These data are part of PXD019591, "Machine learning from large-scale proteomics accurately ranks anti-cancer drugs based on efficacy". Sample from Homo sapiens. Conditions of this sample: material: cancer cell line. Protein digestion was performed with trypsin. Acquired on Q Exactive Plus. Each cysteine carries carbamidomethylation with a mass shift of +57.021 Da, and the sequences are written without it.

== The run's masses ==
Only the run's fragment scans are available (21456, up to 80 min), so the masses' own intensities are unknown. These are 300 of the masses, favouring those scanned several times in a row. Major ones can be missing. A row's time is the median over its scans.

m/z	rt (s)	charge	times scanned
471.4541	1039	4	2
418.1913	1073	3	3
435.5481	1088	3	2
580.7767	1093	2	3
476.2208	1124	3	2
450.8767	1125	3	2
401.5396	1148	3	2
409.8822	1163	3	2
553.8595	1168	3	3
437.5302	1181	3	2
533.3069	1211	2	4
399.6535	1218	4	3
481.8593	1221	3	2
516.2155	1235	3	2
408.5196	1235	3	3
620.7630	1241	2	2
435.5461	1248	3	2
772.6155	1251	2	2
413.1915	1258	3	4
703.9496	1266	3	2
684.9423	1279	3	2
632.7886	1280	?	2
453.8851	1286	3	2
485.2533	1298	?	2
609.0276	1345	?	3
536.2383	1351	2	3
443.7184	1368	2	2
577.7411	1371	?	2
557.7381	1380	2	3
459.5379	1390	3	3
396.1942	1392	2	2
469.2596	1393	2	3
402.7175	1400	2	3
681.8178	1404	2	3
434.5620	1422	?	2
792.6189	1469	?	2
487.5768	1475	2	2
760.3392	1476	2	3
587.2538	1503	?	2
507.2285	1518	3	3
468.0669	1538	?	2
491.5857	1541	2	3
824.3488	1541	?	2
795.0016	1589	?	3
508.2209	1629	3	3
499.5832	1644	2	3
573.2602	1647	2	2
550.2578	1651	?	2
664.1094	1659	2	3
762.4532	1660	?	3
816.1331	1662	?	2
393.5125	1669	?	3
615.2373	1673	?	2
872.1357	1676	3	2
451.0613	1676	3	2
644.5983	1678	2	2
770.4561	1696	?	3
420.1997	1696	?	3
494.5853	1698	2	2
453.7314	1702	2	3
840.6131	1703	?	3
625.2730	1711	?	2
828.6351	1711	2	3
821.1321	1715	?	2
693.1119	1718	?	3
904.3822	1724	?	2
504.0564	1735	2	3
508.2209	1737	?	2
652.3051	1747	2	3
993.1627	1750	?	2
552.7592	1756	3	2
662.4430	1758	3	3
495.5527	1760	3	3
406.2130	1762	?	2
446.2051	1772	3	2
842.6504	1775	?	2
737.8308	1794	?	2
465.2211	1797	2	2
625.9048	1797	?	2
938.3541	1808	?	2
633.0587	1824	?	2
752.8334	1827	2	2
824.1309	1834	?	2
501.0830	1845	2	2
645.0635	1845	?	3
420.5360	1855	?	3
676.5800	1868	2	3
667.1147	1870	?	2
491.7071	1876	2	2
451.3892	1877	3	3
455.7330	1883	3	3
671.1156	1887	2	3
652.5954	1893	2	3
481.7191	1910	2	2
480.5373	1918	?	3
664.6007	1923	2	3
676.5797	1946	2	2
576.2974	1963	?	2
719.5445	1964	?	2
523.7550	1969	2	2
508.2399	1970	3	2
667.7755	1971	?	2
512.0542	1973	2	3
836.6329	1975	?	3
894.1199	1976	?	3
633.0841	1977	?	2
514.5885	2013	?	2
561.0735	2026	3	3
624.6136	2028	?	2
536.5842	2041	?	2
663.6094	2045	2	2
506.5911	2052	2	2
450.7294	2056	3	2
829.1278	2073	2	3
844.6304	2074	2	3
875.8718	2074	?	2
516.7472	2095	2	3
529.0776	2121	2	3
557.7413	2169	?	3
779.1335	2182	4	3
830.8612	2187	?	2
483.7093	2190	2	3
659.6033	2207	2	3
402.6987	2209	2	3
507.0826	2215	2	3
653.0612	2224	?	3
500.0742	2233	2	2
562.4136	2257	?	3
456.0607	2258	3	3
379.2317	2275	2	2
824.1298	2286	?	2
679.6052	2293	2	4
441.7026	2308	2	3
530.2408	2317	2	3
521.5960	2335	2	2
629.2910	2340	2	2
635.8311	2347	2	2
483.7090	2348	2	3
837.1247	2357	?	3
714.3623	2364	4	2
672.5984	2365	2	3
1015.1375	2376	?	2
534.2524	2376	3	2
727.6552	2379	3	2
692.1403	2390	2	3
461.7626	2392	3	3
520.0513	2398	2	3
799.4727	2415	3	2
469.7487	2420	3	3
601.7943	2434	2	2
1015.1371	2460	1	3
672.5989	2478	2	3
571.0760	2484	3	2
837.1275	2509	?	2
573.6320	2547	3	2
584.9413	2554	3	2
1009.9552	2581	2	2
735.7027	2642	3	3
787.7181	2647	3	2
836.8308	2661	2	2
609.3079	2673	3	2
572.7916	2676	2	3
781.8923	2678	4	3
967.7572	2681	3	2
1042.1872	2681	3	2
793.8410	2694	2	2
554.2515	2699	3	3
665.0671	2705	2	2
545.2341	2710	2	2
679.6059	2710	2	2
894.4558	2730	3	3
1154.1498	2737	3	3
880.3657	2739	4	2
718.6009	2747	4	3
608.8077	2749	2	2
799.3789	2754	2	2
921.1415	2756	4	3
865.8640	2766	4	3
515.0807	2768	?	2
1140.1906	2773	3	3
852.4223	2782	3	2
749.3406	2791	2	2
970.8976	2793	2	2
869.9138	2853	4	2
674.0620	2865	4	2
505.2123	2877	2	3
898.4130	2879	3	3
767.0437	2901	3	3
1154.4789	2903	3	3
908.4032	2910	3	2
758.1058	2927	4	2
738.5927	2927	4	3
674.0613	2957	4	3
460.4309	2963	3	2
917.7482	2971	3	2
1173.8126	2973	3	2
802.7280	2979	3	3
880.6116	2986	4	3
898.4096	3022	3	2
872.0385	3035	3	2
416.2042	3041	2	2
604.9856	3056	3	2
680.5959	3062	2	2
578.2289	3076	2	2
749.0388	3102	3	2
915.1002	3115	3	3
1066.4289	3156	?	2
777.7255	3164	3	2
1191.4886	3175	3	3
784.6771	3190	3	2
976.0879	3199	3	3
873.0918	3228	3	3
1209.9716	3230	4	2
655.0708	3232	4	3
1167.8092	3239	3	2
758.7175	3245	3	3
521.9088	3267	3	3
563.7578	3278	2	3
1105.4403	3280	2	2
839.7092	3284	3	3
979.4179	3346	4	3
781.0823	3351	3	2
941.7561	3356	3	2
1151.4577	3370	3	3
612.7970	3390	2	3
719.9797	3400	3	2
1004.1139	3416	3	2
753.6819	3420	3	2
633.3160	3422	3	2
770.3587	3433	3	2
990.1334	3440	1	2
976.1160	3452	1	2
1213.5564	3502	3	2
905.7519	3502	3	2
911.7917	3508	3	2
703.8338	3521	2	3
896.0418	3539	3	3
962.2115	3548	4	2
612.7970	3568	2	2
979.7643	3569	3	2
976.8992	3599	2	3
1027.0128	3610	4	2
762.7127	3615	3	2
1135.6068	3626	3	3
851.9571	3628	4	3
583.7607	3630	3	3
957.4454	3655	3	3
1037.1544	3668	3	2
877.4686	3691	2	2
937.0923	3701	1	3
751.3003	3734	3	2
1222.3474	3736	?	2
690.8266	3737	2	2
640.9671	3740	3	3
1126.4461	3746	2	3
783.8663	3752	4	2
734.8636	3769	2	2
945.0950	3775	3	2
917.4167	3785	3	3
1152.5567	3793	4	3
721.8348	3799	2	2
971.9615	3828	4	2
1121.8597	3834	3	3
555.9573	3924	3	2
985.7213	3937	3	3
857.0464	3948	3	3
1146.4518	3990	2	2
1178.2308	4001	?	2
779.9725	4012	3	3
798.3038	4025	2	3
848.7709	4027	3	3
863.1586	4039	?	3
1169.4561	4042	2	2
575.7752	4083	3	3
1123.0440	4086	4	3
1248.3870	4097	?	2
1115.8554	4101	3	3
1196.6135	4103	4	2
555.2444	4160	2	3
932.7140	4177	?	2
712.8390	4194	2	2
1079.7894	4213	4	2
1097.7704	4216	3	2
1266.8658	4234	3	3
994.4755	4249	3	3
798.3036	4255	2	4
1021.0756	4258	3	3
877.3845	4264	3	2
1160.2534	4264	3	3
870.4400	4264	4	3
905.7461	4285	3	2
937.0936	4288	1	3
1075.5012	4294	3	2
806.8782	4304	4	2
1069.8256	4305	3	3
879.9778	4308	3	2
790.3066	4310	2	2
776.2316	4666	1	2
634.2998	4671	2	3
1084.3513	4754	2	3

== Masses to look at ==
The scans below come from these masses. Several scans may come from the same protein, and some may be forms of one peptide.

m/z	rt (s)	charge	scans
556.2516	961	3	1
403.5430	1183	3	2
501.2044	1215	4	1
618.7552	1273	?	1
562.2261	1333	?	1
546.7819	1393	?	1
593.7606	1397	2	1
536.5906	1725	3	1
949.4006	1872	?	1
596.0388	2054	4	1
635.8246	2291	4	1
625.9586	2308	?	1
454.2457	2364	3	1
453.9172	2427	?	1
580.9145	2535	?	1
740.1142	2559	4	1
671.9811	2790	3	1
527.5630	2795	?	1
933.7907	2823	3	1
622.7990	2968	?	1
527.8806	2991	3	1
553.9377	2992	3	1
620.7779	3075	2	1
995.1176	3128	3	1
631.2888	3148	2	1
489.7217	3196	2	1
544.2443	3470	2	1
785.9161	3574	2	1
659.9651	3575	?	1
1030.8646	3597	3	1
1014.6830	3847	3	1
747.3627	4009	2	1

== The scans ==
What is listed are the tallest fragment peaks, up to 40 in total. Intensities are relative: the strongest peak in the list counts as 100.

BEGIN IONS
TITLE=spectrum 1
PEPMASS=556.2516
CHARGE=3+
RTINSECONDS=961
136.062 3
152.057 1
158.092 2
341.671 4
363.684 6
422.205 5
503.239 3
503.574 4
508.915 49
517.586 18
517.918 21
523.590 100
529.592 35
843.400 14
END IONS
Ions assigned: 843.400 y9+, 422.205 y9++, 158.092 y1-NH3+, 363.684 b6-H3PO4++, 523.590 precursor-H3PO4+++
Matches:
- RTS(ph)NERPGSGQGQGR [long shot]
- RT(ph)SNERPGSGQGQGR [long shot]
From: Smad nuclear-interacting protein 1 (SNIP1, Q8TAD8), if the peptide is right

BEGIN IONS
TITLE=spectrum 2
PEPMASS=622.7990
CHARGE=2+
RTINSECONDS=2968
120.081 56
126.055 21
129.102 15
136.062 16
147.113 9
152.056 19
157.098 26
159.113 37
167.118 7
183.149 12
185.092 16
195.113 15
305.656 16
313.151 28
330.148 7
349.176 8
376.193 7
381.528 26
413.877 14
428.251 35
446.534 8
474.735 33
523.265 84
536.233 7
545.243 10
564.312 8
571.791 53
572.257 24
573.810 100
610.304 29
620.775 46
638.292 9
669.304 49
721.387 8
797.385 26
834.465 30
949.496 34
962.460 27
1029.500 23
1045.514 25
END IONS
Ions assigned: 147.113 y1+ +K, 721.387 y6+, 834.465 y7+ +I, 949.496 y8+ +D, 129.102 y1-H2O+, 313.151 b3-H3PO4+, 573.810 precursor-H3PO4++, 120.081 immonium F
Matches:
- S(ph)KDIFDQLAK [very likely]
From: DNA replication licensing factor MCM3 (MCM3, P25205)

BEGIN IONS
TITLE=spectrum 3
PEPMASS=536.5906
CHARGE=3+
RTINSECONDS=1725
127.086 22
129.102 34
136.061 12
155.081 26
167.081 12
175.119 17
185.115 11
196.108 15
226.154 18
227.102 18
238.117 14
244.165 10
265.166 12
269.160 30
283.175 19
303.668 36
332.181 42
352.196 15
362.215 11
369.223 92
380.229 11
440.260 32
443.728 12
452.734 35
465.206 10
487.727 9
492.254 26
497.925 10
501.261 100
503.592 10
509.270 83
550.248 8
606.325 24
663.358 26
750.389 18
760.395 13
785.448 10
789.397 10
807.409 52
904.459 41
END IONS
Ions assigned: 175.119 y1+ +R, 369.223 y3+ +PP, 185.115 y3++, 440.260 y4+ +A, 269.160 y5++ +P, 550.248 y11++, 155.081 b2+ +GP, 283.175 b3+ +K, 380.229 b4+ +P, 509.270 b5+ +E, 606.325 b6+ +P, 303.668 b6++, 352.196 b7++ +P, 760.395 b8+ +G, 904.459 b10+ +SG, 452.734 b10++, 663.358 y7-H3PO4+, 332.181 y7-H3PO4++, 750.389 y8-H3PO4+, 807.409 y9-H3PO4+, 501.261 y11-H3PO4++, 265.166 b3-H2O+, 362.215 b4-H2O+, 443.728 b10-H2O++, 127.086 a2+, 226.154 int(PK), 227.102 int(PE)
Matches:
- GPKPEPPGSGS(ph)PAPPR [toss-up]
- GPKPEPPGS(ph)GSPAPPR [toss-up]
From: G patch domain-containing protein 8 (GPATCH8, Q9UKJ3)

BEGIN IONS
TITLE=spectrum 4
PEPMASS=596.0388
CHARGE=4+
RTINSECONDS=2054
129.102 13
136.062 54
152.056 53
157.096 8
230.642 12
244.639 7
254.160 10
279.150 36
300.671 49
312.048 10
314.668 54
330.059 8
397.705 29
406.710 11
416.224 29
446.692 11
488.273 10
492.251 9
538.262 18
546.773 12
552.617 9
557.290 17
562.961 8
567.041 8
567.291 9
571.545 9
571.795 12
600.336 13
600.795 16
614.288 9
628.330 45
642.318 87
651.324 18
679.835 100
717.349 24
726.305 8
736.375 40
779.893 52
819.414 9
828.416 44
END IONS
Ions assigned: 416.224 y4+, 642.318 y6+ +PE, 557.290 y10++, 600.795 y11++ +S, 651.324 y12++ +T, 679.835 y13++ +G, 736.375 y14++ +L, 779.893 y15++ +S, 828.416 y16++ +P, 552.617 y16+++, 254.160 b2+ +PR, 488.273 b4+ +PH, 244.639 b4++, 726.305 b6+ +S(ph)A, 819.414 y16-H2O++, 279.150 b5-H3PO4++, 628.330 b6-H3PO4+, 314.668 b6-H3PO4++, 406.710 b8-H3PO4++, 446.692 b8-H2O++, 571.545 precursor-H3PO4++++, 571.795 precursor-H3PO4++++ isotope
Matches:
- PRPHS(ph)APSLGTSSLRDPEPSGR [near certain]
From: Migration and invasion-inhibitory protein (MIIP, Q5JXC2)

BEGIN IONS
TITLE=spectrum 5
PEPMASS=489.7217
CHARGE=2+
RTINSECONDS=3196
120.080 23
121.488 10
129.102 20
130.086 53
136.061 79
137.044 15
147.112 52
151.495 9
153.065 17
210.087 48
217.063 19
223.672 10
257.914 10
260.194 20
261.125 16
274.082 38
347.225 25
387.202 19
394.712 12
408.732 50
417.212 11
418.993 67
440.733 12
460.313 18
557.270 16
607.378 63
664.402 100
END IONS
Ions assigned: 147.112 y1+ +K, 260.194 y2+ +I, 347.225 y3+ +S, 460.313 y4+ +L, 607.378 y5+ +F, 664.402 y6+ +G, 129.102 y1-H2O+, 130.086 y1-NH3+, 217.063 b2-H3PO4+, 274.082 b3-H3PO4+, 440.733 precursor-H3PO4++, 120.080 immonium F
Matches:
- S(ph)M(ox)GFLSIK [near certain]
From: Tyrosine-protein phosphatase non-receptor type 13 (PTPN13, Q12923)

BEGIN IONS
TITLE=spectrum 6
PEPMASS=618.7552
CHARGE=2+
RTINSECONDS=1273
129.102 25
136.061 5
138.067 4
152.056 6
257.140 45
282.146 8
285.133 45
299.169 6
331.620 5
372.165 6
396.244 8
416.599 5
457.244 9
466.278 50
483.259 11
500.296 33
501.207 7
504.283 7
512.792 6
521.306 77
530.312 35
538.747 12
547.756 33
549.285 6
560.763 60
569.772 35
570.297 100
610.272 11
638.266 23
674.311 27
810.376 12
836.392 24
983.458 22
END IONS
Ions assigned: 285.133 b2+ +HF, 372.165 b3+ +S, 501.207 b4+ +E, 638.266 b5+ +H, 129.102 y1-H2O+, 257.140 a2+, 610.272 a5+, 569.772 precursor-H3PO4++
Matches:
- HFSEHPSTS(ph)K [toss-up]
- HFSEHPS(ph)TSK [long shot]
- HFSEHPST(ph)SK [long shot]
From: 17S U2 SnRNP complex component HTATSF1 (HTATSF1, O43719)

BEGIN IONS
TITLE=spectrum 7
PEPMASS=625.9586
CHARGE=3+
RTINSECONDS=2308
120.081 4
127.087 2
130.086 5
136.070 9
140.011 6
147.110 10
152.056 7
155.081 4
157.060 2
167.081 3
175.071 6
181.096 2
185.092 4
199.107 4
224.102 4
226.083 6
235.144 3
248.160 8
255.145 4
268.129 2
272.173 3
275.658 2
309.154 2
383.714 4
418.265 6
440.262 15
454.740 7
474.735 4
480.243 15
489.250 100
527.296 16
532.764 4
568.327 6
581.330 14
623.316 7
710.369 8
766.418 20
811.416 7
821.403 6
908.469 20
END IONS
Ions assigned: 272.173 y2+ +PR, 440.262 y4+ +PA, 568.327 y5+ +Q, 766.418 y7+ +PT, 383.714 y7++, 155.081 b2+ +GP, 255.145 y2-NH3+, 127.087 a2+
Matches:
- GPASTPTYS(ph)PAPTQPAPR [toss-up]
- GPAST(ph)PTYSPAPTQPAPR [long shot]
- GPASTPTY(ph)SPAPTQPAPR [long shot]
- GPAS(ph)TPTYSPAPTQPAPR [long shot]
From: Coiled-coil and C2 domain-containing protein 1A (CC2D1A, Q6P1N0)

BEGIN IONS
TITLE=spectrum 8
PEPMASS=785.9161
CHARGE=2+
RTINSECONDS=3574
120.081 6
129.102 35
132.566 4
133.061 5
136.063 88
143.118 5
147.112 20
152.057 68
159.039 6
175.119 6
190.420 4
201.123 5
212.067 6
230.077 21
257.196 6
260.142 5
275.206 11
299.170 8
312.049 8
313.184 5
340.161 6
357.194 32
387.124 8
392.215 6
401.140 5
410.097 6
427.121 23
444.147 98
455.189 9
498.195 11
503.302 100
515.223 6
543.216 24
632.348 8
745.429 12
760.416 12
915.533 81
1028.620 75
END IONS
Ions assigned: 147.112 y1+ +K, 275.206 y2+ +K, 503.302 y4+ +PM, 632.348 y5+ +E, 745.429 y6+ +L, 915.533 y8+ +GL, 1028.620 y9+ +I, 159.039 b1+ +(carb)-D, 387.124 b3+ +NN, 444.147 b4+ +G, 543.216 b5+ +V, 129.102 y1-H2O+, 257.196 y2-H2O+, 427.121 b4-NH3+, 515.223 a5+, 260.142 int(MK), 357.194 int(PMK)
Matches:
- (carb)-DNNGVIGLLEPMKK [toss-up]
From: Regulator of chromosome condensation (RCC1, P18754), if the peptide is right

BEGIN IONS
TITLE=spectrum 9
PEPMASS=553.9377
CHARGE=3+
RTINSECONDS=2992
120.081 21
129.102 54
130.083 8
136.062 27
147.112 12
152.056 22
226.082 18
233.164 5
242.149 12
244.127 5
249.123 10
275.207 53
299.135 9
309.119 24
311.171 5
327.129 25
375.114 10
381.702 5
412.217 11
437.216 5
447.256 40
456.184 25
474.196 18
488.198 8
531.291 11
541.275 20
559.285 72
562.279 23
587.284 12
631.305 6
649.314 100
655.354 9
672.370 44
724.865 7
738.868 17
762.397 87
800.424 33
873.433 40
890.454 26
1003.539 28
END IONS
Ions assigned: 147.112 y1+ +K, 275.207 y2+ +K, 447.256 y4+ +GD, 562.279 y5+ +D, 649.314 y6+ +S, 762.397 y7+ +L, 381.702 y7++, 890.454 y8+ +Q, 1003.539 y9+ +L, 129.102 y1-H2O+, 631.305 y6-H2O+, 873.433 y8-NH3+, 437.216 y8-NH3++, 724.865 y13-H3PO4++, 311.171 b3-H3PO4+, 412.217 b4-H3PO4+, 559.285 b5-H3PO4+, 672.370 b6-H3PO4+, 800.424 b7-H3PO4+, 242.149 int(LQ), 244.127 int(DK), 249.123 int(TF), 375.114 int(SDGD), 120.081 immonium F
Matches:
- LS(ph)QTFLQLSDGDKK [likely]
- LSQT(ph)FLQLSDGDKK [long shot]
From: Dedicator of cytokinesis protein 2 (DOCK2, Q92608)

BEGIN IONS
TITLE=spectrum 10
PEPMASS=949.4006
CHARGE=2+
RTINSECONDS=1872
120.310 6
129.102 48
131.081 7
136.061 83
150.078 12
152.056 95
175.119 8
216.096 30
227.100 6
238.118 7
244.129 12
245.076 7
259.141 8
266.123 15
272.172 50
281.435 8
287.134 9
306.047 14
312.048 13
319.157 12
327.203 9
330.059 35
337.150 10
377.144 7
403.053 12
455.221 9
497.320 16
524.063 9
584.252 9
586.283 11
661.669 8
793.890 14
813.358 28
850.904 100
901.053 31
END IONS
Ions assigned: 175.119 y1+ +R, 272.172 y2+ +P, 216.096 b3+ +SAG, 287.134 b4+ +A, 455.221 b6+ +PA, 586.283 y6-H3PO4+, 131.081 a2+, 259.141 a4+
Matches:
- SAGAPASVSGQDADGSTS(ph)PR [likely]
- SAGAPASVSGQDADGS(ph)TSPR [long shot]
From: Megakaryocyte-associated tyrosine-protein kinase (MATK, P42679)

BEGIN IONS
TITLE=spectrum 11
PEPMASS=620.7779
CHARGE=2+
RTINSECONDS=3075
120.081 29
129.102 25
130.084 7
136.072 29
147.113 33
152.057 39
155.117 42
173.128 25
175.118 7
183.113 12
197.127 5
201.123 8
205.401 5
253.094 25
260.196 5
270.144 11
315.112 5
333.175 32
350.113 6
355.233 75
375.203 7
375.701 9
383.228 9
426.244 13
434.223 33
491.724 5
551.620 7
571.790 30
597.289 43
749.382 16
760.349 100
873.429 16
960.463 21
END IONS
Ions assigned: 147.113 y1+ +K, 333.175 y3+ +GE, 434.223 y4+ +T, 597.289 y5+ +Y, 760.349 y6+ +Y, 873.429 y7+ +L, 960.463 y8+ +S, 129.102 y1-H2O+, 130.084 y1-NH3+, 183.113 b2-H3PO4+, 270.144 b3-H3PO4+, 350.113 b3-H2O+, 383.228 b4-H3PO4+, 253.094 a2+, 571.790 precursor-H3PO4++, 173.128 int(IS-CO), 201.123 int(IS)
Matches:
- S(ph)ISLYYTGEK [near certain]
From: Nucleolin (NCL, P19338)

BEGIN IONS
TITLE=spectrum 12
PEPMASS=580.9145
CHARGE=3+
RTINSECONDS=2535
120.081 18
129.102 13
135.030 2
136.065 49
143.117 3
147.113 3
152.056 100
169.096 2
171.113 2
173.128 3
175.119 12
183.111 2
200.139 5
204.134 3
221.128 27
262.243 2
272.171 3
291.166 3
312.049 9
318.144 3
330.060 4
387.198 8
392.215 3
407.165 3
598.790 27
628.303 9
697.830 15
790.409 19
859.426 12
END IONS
Ions assigned: 147.113 y1+ +K, 204.134 y2+ +G, 291.166 y3+ +S, 392.215 y4+ +T, 790.409 y8+, 598.790 y12++, 129.102 y1-H2O+, 387.198 y8-NH3++, 318.144 b3-H3PO4+, 221.128 a2+, 407.165 int(PGDH), 120.081 immonium F
Matches:
- TFS(ph)EPGDHPGMLTSGK [very likely]
From: Uridine-cytidine kinase 1 (UCK1, Q9HA47)

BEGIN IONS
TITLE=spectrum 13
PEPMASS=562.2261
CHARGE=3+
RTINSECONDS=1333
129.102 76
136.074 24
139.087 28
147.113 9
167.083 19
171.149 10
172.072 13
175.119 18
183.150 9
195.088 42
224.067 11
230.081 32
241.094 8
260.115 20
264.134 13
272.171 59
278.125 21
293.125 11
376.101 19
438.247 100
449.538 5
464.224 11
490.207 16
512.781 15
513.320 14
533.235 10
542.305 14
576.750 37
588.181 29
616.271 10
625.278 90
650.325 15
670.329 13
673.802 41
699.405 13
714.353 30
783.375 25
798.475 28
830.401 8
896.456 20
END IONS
Ions assigned: 147.113 y1+ +K, 533.235 y9++, 576.750 y10++ +S, 625.278 y11++ +P, 673.802 y12++ +P, 449.538 y12+++, 172.072 b2+ +GN, 129.102 y1-H2O+, 616.271 y11-H2O++, 241.094 b3-H3PO4+
Matches:
- GNS(ph)PPSSGEACREEK [very likely]
From: N-alpha-acetyltransferase 10 (NAA10, P41227)

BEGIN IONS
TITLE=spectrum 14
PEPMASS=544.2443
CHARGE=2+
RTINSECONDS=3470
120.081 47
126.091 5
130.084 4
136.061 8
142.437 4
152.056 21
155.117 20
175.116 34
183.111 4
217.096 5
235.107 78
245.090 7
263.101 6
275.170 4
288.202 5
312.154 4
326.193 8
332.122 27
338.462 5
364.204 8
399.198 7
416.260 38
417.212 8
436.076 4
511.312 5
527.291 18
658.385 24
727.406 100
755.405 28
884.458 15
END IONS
Ions assigned: 175.116 y1+ +R, 288.202 y2+ +L, 416.260 y3+ +Q, 658.385 y5+ +LE, 263.101 b2+ +DF, 527.291 y4-H2O+, 727.406 y6-H3PO4+, 364.204 y6-H3PO4++, 245.090 b2-H2O+, 332.122 b3-H3PO4+, 235.107 a2+, 120.081 immonium F
Matches:
- DFS(ph)LEQLR [near certain]
From: Membrane-associated progesterone receptor component 2 (PGRMC2, O15173)

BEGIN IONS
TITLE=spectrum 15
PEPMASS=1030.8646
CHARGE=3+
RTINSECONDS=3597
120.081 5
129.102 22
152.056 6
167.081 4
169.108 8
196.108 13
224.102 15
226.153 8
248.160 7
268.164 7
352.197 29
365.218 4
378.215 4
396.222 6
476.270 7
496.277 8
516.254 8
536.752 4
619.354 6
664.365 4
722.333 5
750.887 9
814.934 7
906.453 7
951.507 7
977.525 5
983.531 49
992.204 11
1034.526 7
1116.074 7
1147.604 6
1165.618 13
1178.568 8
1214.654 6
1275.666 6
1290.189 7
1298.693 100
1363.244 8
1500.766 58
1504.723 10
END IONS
Ions assigned: 248.160 y2+ +TK, 476.270 y4+ +EV, 722.333 y6+ +MD, 906.453 y8+ +AL, 1034.526 y9+ +Q, 1147.604 y10+ +I, 1275.666 y11+ +Q, 1500.766 y13+ +PQ, 750.887 y13++, 814.934 y14++ +K, 951.507 y17++ +TTA, 1116.074 y20++ +ETV, 1165.618 y21++ +V, 1363.244 y25++, 129.102 y1-H2O+, 1290.189 y24-H2O++, 396.222 b4-H3PO4+, 536.752 b10-H2O++, 268.164 int(PAV), 496.277 int(PAVVE)
Matches:
- TS(ph)PKPAVVETVTTAKPQQIQALMDEVTK [toss-up]
- T(ph)SPKPAVVETVTTAKPQQIQALMDEVTK [toss-up]
From: Methionine--tRNA ligase, cytoplasmic (MARS1, P56192)

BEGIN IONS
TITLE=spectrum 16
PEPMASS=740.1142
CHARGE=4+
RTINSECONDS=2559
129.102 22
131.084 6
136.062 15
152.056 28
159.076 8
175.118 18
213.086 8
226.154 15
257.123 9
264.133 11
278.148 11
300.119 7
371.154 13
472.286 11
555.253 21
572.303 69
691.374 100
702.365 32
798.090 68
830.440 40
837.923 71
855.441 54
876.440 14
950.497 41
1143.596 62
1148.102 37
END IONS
Ions assigned: 175.118 y1+ +R, 876.440 y7+, 1143.596 y10+ +PGL, 572.303 y10++, 837.923 y15++, 950.497 y17++ +PK, 1148.102 y21++, 798.090 y22+++ +P, 830.440 y23+++ +P, 159.076 b2+ +AS, 371.154 b4-H3PO4+, 226.154 int(PK)
Matches:
- ASET(ph)PPPVAQPKPEAPHPGLETTLQER [likely]
- AS(ph)ETPPPVAQPKPEAPHPGLETTLQER [long shot]
From: Coiled-coil and C2 domain-containing protein 1A (CC2D1A, Q6P1N0)

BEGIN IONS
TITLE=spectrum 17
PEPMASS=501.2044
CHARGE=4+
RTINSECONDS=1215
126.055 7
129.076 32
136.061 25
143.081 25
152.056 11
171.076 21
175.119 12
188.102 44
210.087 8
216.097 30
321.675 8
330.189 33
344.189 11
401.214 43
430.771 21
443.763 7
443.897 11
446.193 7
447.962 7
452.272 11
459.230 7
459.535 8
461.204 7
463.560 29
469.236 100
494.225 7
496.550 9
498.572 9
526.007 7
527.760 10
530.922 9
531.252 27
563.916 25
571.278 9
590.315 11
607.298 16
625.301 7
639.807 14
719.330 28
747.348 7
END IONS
Ions assigned: 175.119 y1+ +R, 401.214 y3+ +PE, 216.097 b2+ +NT, 607.298 y5-H3PO4+, 188.102 a2+
Matches:
- NTPS(ph)QHSHSIQHS(ph)PER [long shot]
- NTPSQHS(ph)HSIQHS(ph)PER [long shot]
- NTPSQHSHS(ph)IQHS(ph)PER [long shot]
- NTPS(ph)QHSHS(ph)IQHSPER [long shot]
From: Bcl-2-associated transcription factor 1 (BCLAF1, Q9NYF8), if the peptide is right

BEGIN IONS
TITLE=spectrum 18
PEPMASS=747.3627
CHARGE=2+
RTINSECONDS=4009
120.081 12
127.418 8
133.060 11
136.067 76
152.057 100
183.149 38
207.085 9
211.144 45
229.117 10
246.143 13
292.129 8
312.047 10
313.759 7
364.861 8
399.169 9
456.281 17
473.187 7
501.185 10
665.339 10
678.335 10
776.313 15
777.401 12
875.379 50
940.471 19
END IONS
Ions assigned: 133.060 y1+ +N, 246.143 y2+ +L, 456.281 y4+ +PL, 501.185 b4+, 776.313 b6+ +FQ, 875.379 b7+ +V, 229.117 y2-NH3+, 207.085 b2-H3PO4+, 678.335 b6-H3PO4+, 777.401 b7-H3PO4+, 940.471 b8-H3PO4+, 473.187 a4+, 120.081 immonium F
Matches:
- HS(ph)PVFQVYPLLN [near certain]
From: Erythroid transcription factor (GATA1, P15976)

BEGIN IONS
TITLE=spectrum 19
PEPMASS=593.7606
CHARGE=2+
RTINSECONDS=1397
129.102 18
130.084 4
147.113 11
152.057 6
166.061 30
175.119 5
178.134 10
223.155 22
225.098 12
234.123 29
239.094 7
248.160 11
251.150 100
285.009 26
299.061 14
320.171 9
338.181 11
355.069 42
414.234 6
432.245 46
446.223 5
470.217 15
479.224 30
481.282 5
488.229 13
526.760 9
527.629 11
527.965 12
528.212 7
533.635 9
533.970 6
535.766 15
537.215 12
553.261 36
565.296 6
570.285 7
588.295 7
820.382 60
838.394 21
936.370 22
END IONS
Ions assigned: 147.113 y1+ +K, 248.160 y2+ +T, 432.245 y4+ +PS, 936.370 y8+, 537.215 y9++ +H, 251.150 b2+ +LH, 338.181 b3+ +S, 129.102 y1-H2O+, 130.084 y1-NH3+, 414.234 y4-H2O+, 588.295 y6-H3PO4+, 838.394 y8-H3PO4+, 488.229 y9-H3PO4++, 528.212 y9-H2O++, 320.171 b3-H2O+, 223.155 a2+, 225.098 int(HS)
Matches:
- LHSYSS(ph)PSTK [likely]
- LHSYS(ph)SPSTK [long shot]
From: RNA-binding protein 15 (RBM15, Q96T37)

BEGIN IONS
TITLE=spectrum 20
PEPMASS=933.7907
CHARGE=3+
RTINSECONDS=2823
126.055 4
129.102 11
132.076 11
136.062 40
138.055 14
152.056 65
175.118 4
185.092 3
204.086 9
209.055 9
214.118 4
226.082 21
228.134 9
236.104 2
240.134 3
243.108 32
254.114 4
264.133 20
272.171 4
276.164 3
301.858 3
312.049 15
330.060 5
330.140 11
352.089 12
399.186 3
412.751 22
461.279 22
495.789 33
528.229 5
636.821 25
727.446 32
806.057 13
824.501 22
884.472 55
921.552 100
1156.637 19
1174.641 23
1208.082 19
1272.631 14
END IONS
Ions assigned: 175.118 y1+ +R, 276.164 y2+ +T, 727.446 y6+, 824.501 y7+ +P, 412.751 y7++, 921.552 y8+ +P, 461.279 y8++, 1272.631 y11+ +PSS(ph), 636.821 y11++, 243.108 b2+ +NQ, 330.140 b3+ +S, 495.789 y9-H3PO4++, 226.082 b2-NH3+, 185.092 int(SP), 352.089 int(PSS(ph)), 399.186 int(PTEA), 528.229 int(PTEAE)
Matches:
- NQSPTEAEKPASSSLPSS(ph)PPPQLLTR [likely]
- NQSPTEAEKPASSSLPS(ph)SPPPQLLTR [long shot]
From: Nuclear pore complex protein Nup88 (NUP88, Q99567)

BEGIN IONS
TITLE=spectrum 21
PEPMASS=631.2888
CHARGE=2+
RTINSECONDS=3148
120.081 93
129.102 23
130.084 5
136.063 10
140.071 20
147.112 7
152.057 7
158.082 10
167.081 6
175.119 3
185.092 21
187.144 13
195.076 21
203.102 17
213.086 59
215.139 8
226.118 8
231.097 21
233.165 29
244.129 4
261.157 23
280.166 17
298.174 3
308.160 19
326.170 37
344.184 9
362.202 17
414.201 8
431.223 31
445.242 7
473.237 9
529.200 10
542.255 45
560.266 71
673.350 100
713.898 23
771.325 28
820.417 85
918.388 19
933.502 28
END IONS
Ions assigned: 147.112 y1+ +K, 261.157 y2+ +N, 362.202 y3+ +T, 529.200 y4+ +S(ph), 771.325 y6+ +LE, 918.388 y7+ +F, 231.097 b2+ +ET, 344.184 b3+ +L, 129.102 y1-H2O+, 130.084 y1-NH3+, 244.129 y2-NH3+, 431.223 y4-H3PO4+, 560.266 y5-H3PO4+, 673.350 y6-H3PO4+, 820.417 y7-H3PO4+, 933.502 y8-H3PO4+, 213.086 b2-H2O+, 326.170 b3-H2O+, 473.237 b4-H2O+, 203.102 a2+, 187.144 int(TL-CO), 215.139 int(TL), 120.081 immonium F
Matches:
- ETLFLES(ph)TNK [near certain]
From: Ras-related GTP-binding protein C (RRAGC, Q9HB90) (or a close relative)

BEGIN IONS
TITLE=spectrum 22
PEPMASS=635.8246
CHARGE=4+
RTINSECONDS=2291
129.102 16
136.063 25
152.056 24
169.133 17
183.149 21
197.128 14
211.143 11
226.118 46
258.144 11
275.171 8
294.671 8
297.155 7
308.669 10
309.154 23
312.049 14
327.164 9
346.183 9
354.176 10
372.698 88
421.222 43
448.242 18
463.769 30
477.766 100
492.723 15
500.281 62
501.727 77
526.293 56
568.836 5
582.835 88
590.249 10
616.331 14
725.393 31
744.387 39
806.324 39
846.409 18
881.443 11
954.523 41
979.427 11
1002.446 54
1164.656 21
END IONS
Ions assigned: 275.171 y2+ +QK, 500.281 y4+ +PQ, 725.393 y6+ +PQ, 979.427 y8+ +SS(ph), 448.242 b4+, 616.331 b6+ +PA, 308.669 b6++, 744.387 b7+ +Q, 372.698 b7++, 421.222 b8++ +P, 954.523 b9+ +L, 477.766 b9++, 526.293 b10++ +P, 1164.656 b11+ +L, 582.835 b11++, 129.102 y1-H2O+, 258.144 y2-NH3+, 881.443 y8-H3PO4+, 183.149 int(PL-CO), 211.143 int(PL), 226.118 int(QP), 297.155 int(PAQ), 309.154 int(PQT-H2O), 327.164 int(PQT), 354.176 int(QPQ)
Matches:
- RPGHPAQPLPLPQTASS(ph)PQPQQK [likely]
- RPGHPAQPLPLPQTAS(ph)SPQPQQK [long shot]
From: PH domain leucine-rich repeat-containing protein phosphatase 1 (PHLPP1, O60346)

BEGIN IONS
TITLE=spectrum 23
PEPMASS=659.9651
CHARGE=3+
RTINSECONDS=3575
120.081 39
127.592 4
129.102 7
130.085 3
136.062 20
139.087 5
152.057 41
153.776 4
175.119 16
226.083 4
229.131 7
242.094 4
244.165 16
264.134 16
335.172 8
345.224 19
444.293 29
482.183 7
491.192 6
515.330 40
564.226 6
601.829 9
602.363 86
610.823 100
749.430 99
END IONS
Ions assigned: 175.119 y1+ +R, 515.330 y4+ +NLI, 602.363 y5+ +S, 749.430 y6+ +F, 120.081 immonium F
Matches:
- KPPAGS(ph)KS(ph)DSNFSNLIR [long shot]
- KPPAGSKS(ph)DS(ph)NFSNLIR [long shot]
- KPPAGS(ph)KSDS(ph)NFSNLIR [long shot]
- S(ph)PPACSSSSSSLFSAVVAR isolated at M+1 [long shot]
From: Homeodomain-interacting protein kinase 4 (HIPK4, Q8NE63)

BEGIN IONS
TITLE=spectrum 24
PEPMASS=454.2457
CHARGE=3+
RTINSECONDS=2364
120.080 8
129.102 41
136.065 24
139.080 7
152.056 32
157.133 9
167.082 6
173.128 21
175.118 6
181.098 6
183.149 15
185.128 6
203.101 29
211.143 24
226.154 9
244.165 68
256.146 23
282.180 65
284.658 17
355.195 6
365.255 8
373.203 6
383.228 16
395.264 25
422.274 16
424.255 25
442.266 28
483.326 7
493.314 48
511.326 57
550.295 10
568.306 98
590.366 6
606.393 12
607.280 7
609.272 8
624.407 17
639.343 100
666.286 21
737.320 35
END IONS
Ions assigned: 244.165 y2+ +PK, 442.266 y4+ +PT, 609.272 y5+ +S(ph), 666.286 y6+ +G, 737.320 y7+ +A, 511.326 b5+, 624.407 b6+ +L, 129.102 y1-H2O+, 226.154 y2-H2O+, 424.255 y4-H2O+, 256.146 y5-H3PO4++, 568.306 y6-H3PO4+, 284.658 y6-H3PO4++, 639.343 y7-H3PO4+, 422.274 b4-H2O+, 493.314 b5-H2O+, 606.393 b6-H2O+, 483.326 a5+, 157.133 int(LA-CO), 183.149 int(PL-CO), 185.128 int(LA), 211.143 int(PL), 282.180 int(PLA), 383.228 int(TPLA), 395.264 int(PLAL)
Matches:
- KTPLALAGS(ph)PTPK [very likely]
From: Protein Wiz (WIZ, O95785)

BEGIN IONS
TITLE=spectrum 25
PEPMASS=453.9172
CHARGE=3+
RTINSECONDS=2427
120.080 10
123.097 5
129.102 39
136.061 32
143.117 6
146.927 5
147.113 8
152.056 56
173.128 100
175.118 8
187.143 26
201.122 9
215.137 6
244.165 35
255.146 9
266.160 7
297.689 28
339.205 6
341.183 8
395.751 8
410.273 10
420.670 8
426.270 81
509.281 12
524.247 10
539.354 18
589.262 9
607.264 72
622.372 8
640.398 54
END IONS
Ions assigned: 147.113 y1+ +K, 244.165 y2+ +P, 524.247 y4+ +LS(ph), 266.160 b2+ +KH, 509.281 b5+ +VSG, 255.146 b5++, 622.372 b6+ +I, 129.102 y1-H2O+, 426.270 y4-H3PO4+, 539.354 y5-H3PO4+, 640.398 y6-H3PO4+
Matches:
- KHVSGITLLS(ph)PK [near certain]
From: Cilia- and flagella-associated protein 97 (CFAP97, Q9P2B7)

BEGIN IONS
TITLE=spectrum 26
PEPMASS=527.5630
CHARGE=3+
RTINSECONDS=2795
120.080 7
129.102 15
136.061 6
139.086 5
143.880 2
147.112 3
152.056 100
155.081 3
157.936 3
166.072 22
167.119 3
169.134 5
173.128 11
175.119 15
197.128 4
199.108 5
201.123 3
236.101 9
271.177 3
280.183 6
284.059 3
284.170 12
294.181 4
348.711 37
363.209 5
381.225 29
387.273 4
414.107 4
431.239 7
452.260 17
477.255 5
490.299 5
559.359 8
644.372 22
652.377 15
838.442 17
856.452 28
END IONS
Ions assigned: 147.112 y1+ +K, 284.170 y2+ +H, 381.225 y3+ +P, 452.260 y4+ +A, 652.377 y6+ +SL, 838.442 y8+ +GE, 129.102 y1-H2O+
Matches:
- S(ph)PS(ph)PTLGESLAPHK [likely]
- S(ph)PSPT(ph)LGESLAPHK [long shot]
- SPS(ph)PT(ph)LGESLAPHK [long shot]
From: Pleckstrin homology-like domain family B member 1 (PHLDB1, Q86UU1)

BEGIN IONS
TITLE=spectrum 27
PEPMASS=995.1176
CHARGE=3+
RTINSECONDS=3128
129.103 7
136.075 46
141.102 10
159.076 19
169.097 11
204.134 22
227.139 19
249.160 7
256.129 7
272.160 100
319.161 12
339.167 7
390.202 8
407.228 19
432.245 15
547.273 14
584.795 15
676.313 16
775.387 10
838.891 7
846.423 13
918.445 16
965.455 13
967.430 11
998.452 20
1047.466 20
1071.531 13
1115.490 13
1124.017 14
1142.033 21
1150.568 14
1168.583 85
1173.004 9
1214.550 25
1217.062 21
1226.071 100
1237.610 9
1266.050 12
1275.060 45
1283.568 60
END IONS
Ions assigned: 204.134 y2+ +GK, 319.161 y3+ +D, 432.245 y4+ +L, 547.273 y5+ +D, 676.313 y6+ +E, 775.387 y7+ +V, 846.423 y8+ +A, 1071.531 y10+ +PQ, 1168.583 y11+ +P, 584.795 y11++, 967.430 y17++, 1275.060 y23++, 159.076 b2+ +TG, 272.160 b3+ +L, 129.103 y1-H2O+, 1150.568 y11-H2O+, 1237.610 y12-H3PO4+, 918.445 y17-H3PO4++, 998.452 y18-H3PO4++, 1142.033 y21-H3PO4++, 1226.071 y23-H3PO4++, 1266.050 y23-H2O++, 141.102 int(PA-CO), 169.097 int(PA), 256.129 int(PAS), 136.075 immonium Y
Matches:
- TGLYPASTVCPTREDS(ph)PPQAVEDLDGK [very likely]
- TGLYPASTVCPT(ph)REDSPPQAVEDLDGK [long shot]
From: Erythroid transcription factor (GATA1, P15976)

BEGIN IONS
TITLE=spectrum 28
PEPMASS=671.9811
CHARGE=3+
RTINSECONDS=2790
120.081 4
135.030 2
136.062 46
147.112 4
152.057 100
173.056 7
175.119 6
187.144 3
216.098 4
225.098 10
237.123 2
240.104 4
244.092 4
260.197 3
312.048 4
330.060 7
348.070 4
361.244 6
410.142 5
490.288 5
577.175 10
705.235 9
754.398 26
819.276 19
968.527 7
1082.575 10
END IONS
Ions assigned: 147.112 y1+ +K, 260.197 y2+ +L, 361.244 y3+ +T, 490.288 y4+ +E, 754.398 y6+ +TY, 968.527 y8+ +TI, 1082.575 y9+ +N, 225.098 b2+ +HS, 577.175 b5+ +S(ph)GQ, 705.235 b6+ +Q, 819.276 b7+ +N, 410.142 b7++, 240.104 b5-H3PO4++
Matches:
- HSS(ph)GQQNLNTITYETLK [very likely]
- HS(ph)SGQQNLNTITYETLK [long shot]
From: DNA-directed RNA polymerase III subunit RPC9 (CRCP, O75575)

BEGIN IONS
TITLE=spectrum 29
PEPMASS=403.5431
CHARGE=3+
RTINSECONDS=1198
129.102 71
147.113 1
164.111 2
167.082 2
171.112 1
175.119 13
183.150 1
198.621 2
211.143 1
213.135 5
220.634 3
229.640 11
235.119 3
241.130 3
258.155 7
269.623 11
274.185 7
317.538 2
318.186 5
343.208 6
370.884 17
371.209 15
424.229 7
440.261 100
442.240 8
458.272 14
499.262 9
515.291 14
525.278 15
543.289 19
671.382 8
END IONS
Ions assigned: 175.119 y1+ +R, 274.185 y2+ +V, 269.623 y4++ +PS(ph), 258.155 b2+ +RT, 442.240 b4+ +PS, 543.289 b5+ +T, 671.382 b6+ +K, 343.208 y3-H3PO4+, 440.261 y4-H3PO4+, 220.634 y4-H3PO4++, 241.130 b2-NH3+, 424.229 b4-H2O+, 525.278 b5-H2O+, 515.291 a5+, 370.884 precursor-H3PO4+++
Matches:
- RTPSTKPS(ph)VR [near certain]
From: Protein MTSS 1 (MTSS1, O43312)

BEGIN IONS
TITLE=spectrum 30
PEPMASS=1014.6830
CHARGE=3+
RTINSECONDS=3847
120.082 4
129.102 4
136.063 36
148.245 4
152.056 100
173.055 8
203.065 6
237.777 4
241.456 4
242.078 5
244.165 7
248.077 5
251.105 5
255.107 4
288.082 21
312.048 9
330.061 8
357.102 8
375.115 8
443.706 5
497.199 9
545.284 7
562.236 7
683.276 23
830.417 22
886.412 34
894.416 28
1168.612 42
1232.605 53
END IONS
Ions assigned: 244.165 y2+ +PK, 562.236 y4+ +HT(ph), 886.412 y7+ +PQV, 443.706 y7++, 173.055 b2+ +DG, 288.082 b3+ +D, 375.115 b4+ +S, 129.102 y1-H2O+, 357.102 b4-H2O+, 120.082 immonium F
Matches:
- DGDSYDPYDFS(ph)DT(ph)EEEMPQVHT(ph)PK [long shot]
- DGDSYDPY(ph)DFS(ph)DTEEEMPQVHT(ph)PK [long shot]
- DGDSY(ph)DPYDFS(ph)DTEEEMPQVHT(ph)PK [long shot]
- DGDSYDPY(ph)DFSDT(ph)EEEMPQVHT(ph)PK [long shot]
From: DNA replication licensing factor MCM3 (MCM3, P25205), if the peptide is right

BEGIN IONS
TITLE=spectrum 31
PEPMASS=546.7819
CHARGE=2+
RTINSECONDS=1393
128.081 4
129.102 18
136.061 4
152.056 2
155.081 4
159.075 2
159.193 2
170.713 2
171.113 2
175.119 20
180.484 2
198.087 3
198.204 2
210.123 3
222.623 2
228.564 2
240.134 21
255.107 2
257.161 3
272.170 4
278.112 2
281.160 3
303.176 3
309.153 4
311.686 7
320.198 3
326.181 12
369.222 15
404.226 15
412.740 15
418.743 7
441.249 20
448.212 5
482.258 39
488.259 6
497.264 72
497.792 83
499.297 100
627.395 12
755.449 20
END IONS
Ions assigned: 175.119 y1+ +R, 303.176 y2+ +Q, 499.297 y4+ +PV, 627.395 y5+ +K, 755.449 y6+ +Q, 171.113 b2+ +LG, 412.740 y7-H3PO4++, 441.249 y8-H3PO4++, 240.134 b3-H3PO4+, 497.792 precursor-H3PO4++, 257.161 int(QK)
Matches:
- LGS(ph)QKPVQR [near certain]
From: Tonsoku-like protein (TONSL, Q96HA7)

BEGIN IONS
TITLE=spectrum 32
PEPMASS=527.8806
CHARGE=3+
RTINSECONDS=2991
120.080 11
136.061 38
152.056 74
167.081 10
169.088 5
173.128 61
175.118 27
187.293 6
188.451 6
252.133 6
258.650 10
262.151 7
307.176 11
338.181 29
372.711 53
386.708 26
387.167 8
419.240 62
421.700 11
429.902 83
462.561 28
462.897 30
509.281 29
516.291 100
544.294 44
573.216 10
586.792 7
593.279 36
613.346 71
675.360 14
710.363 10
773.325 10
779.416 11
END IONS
Ions assigned: 175.118 y1+ +R, 419.240 y3+ +PF, 516.291 y4+ +P, 258.650 y4++, 613.346 y5+ +P, 307.176 y5++, 779.416 y7-H3PO4+, 120.080 immonium F
Matches:
- S(ph)LSRT(ph)PS(ph)PPPFR [long shot]
- SLS(ph)RT(ph)PS(ph)PPPFR [long shot]
- S(ph)LS(ph)RTPS(ph)PPPFR [long shot]
- S(ph)LS(ph)RT(ph)PSPPPFR [long shot]
From: Arginine/serine-rich coiled-coil protein 2 (RSRC2, Q7L4I2), if the peptide is right

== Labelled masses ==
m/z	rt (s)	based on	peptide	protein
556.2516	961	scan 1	RTS(ph)NERPGSGQGQGR (only a guess)	SNIP1, if the peptide is right
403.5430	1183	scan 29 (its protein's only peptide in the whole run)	RTPSTKPS(ph)VR	MTSS1 (rests on one peptide)
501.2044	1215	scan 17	NTPS(ph)QHSHSIQHS(ph)PER (only a guess)	BCLAF1, if the peptide is right
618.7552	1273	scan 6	HFSEHPSTS(ph)K (site uncertain)	HTATSF1
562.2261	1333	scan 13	GNS(ph)PPSSGEACREEK	NAA10
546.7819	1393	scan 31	LGS(ph)QKPVQR	TONSL
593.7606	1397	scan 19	LHSYSS(ph)PSTK (site uncertain)	RBM15
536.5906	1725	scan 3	GPKPEPPGSGS(ph)PAPPR (site uncertain)	GPATCH8
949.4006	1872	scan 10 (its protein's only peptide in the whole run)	SAGAPASVSGQDADGSTS(ph)PR (site uncertain)	MATK (rests on one peptide)
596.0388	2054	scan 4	PRPHS(ph)APSLGTSSLRDPEPSGR	MIIP
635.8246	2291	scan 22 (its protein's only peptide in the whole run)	RPGHPAQPLPLPQTASS(ph)PQPQQK (site uncertain)	PHLPP1 (rests on one peptide)
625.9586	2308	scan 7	GPASTPTYS(ph)PAPTQPAPR (site uncertain)	CC2D1A
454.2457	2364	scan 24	KTPLALAGS(ph)PTPK	WIZ
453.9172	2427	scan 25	KHVSGITLLS(ph)PK	CFAP97
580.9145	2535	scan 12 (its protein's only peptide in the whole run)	TFS(ph)EPGDHPGMLTSGK	UCK1 (rests on one peptide)
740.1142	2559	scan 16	ASET(ph)PPPVAQPKPEAPHPGLETTLQER (site uncertain)	CC2D1A
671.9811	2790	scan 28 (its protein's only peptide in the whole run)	HSS(ph)GQQNLNTITYETLK (site uncertain)	CRCP (rests on one peptide)
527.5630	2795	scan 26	S(ph)PS(ph)PTLGESLAPHK (site uncertain)	PHLDB1
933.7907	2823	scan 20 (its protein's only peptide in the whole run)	NQSPTEAEKPASSSLPSS(ph)PPPQLLTR (site uncertain)	NUP88 (rests on one peptide)
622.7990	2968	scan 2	S(ph)KDIFDQLAK	MCM3
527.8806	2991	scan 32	S(ph)LSRT(ph)PS(ph)PPPFR (only a guess)	RSRC2, if the peptide is right
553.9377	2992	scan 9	LS(ph)QTFLQLSDGDKK (site uncertain)	DOCK2
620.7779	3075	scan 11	S(ph)ISLYYTGEK	NCL
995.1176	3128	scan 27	TGLYPASTVCPTREDS(ph)PPQAVEDLDGK (site uncertain)	GATA1
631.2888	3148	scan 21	ETLFLES(ph)TNK	RRAGC (or a close relative)
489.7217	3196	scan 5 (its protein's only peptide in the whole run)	S(ph)M(ox)GFLSIK	PTPN13 (rests on one peptide)
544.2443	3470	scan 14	DFS(ph)LEQLR	PGRMC2
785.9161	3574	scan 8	(carb)-DNNGVIGLLEPMKK (only a guess)	RCC1, if the peptide is right
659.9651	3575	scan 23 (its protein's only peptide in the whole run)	KPPAGS(ph)KS(ph)DSNFSNLIR (modification uncertain)	HIPK4 (rests on one peptide)
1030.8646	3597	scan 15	TS(ph)PKPAVVETVTTAKPQQIQALMDEVTK (site uncertain)	MARS1
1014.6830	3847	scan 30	DGDSYDPYDFS(ph)DT(ph)EEEMPQVHT(ph)PK (only a guess)	MCM3, if the peptide is right
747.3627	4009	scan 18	HS(ph)PVFQVYPLLN	GATA1

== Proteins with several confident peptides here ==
- Scans 7 and 16: 2 peptides of Coiled-coil and C2 domain-containing protein 1A (CC2D1A, Q6P1N0). These scans cover residues 117-143 and 200-217 of its 951 residues.
- Scans 18 and 27: 2 peptides of Erythroid transcription factor (GATA1, P15976). These scans cover residues 71-82 and 101-127 of its 413 residues.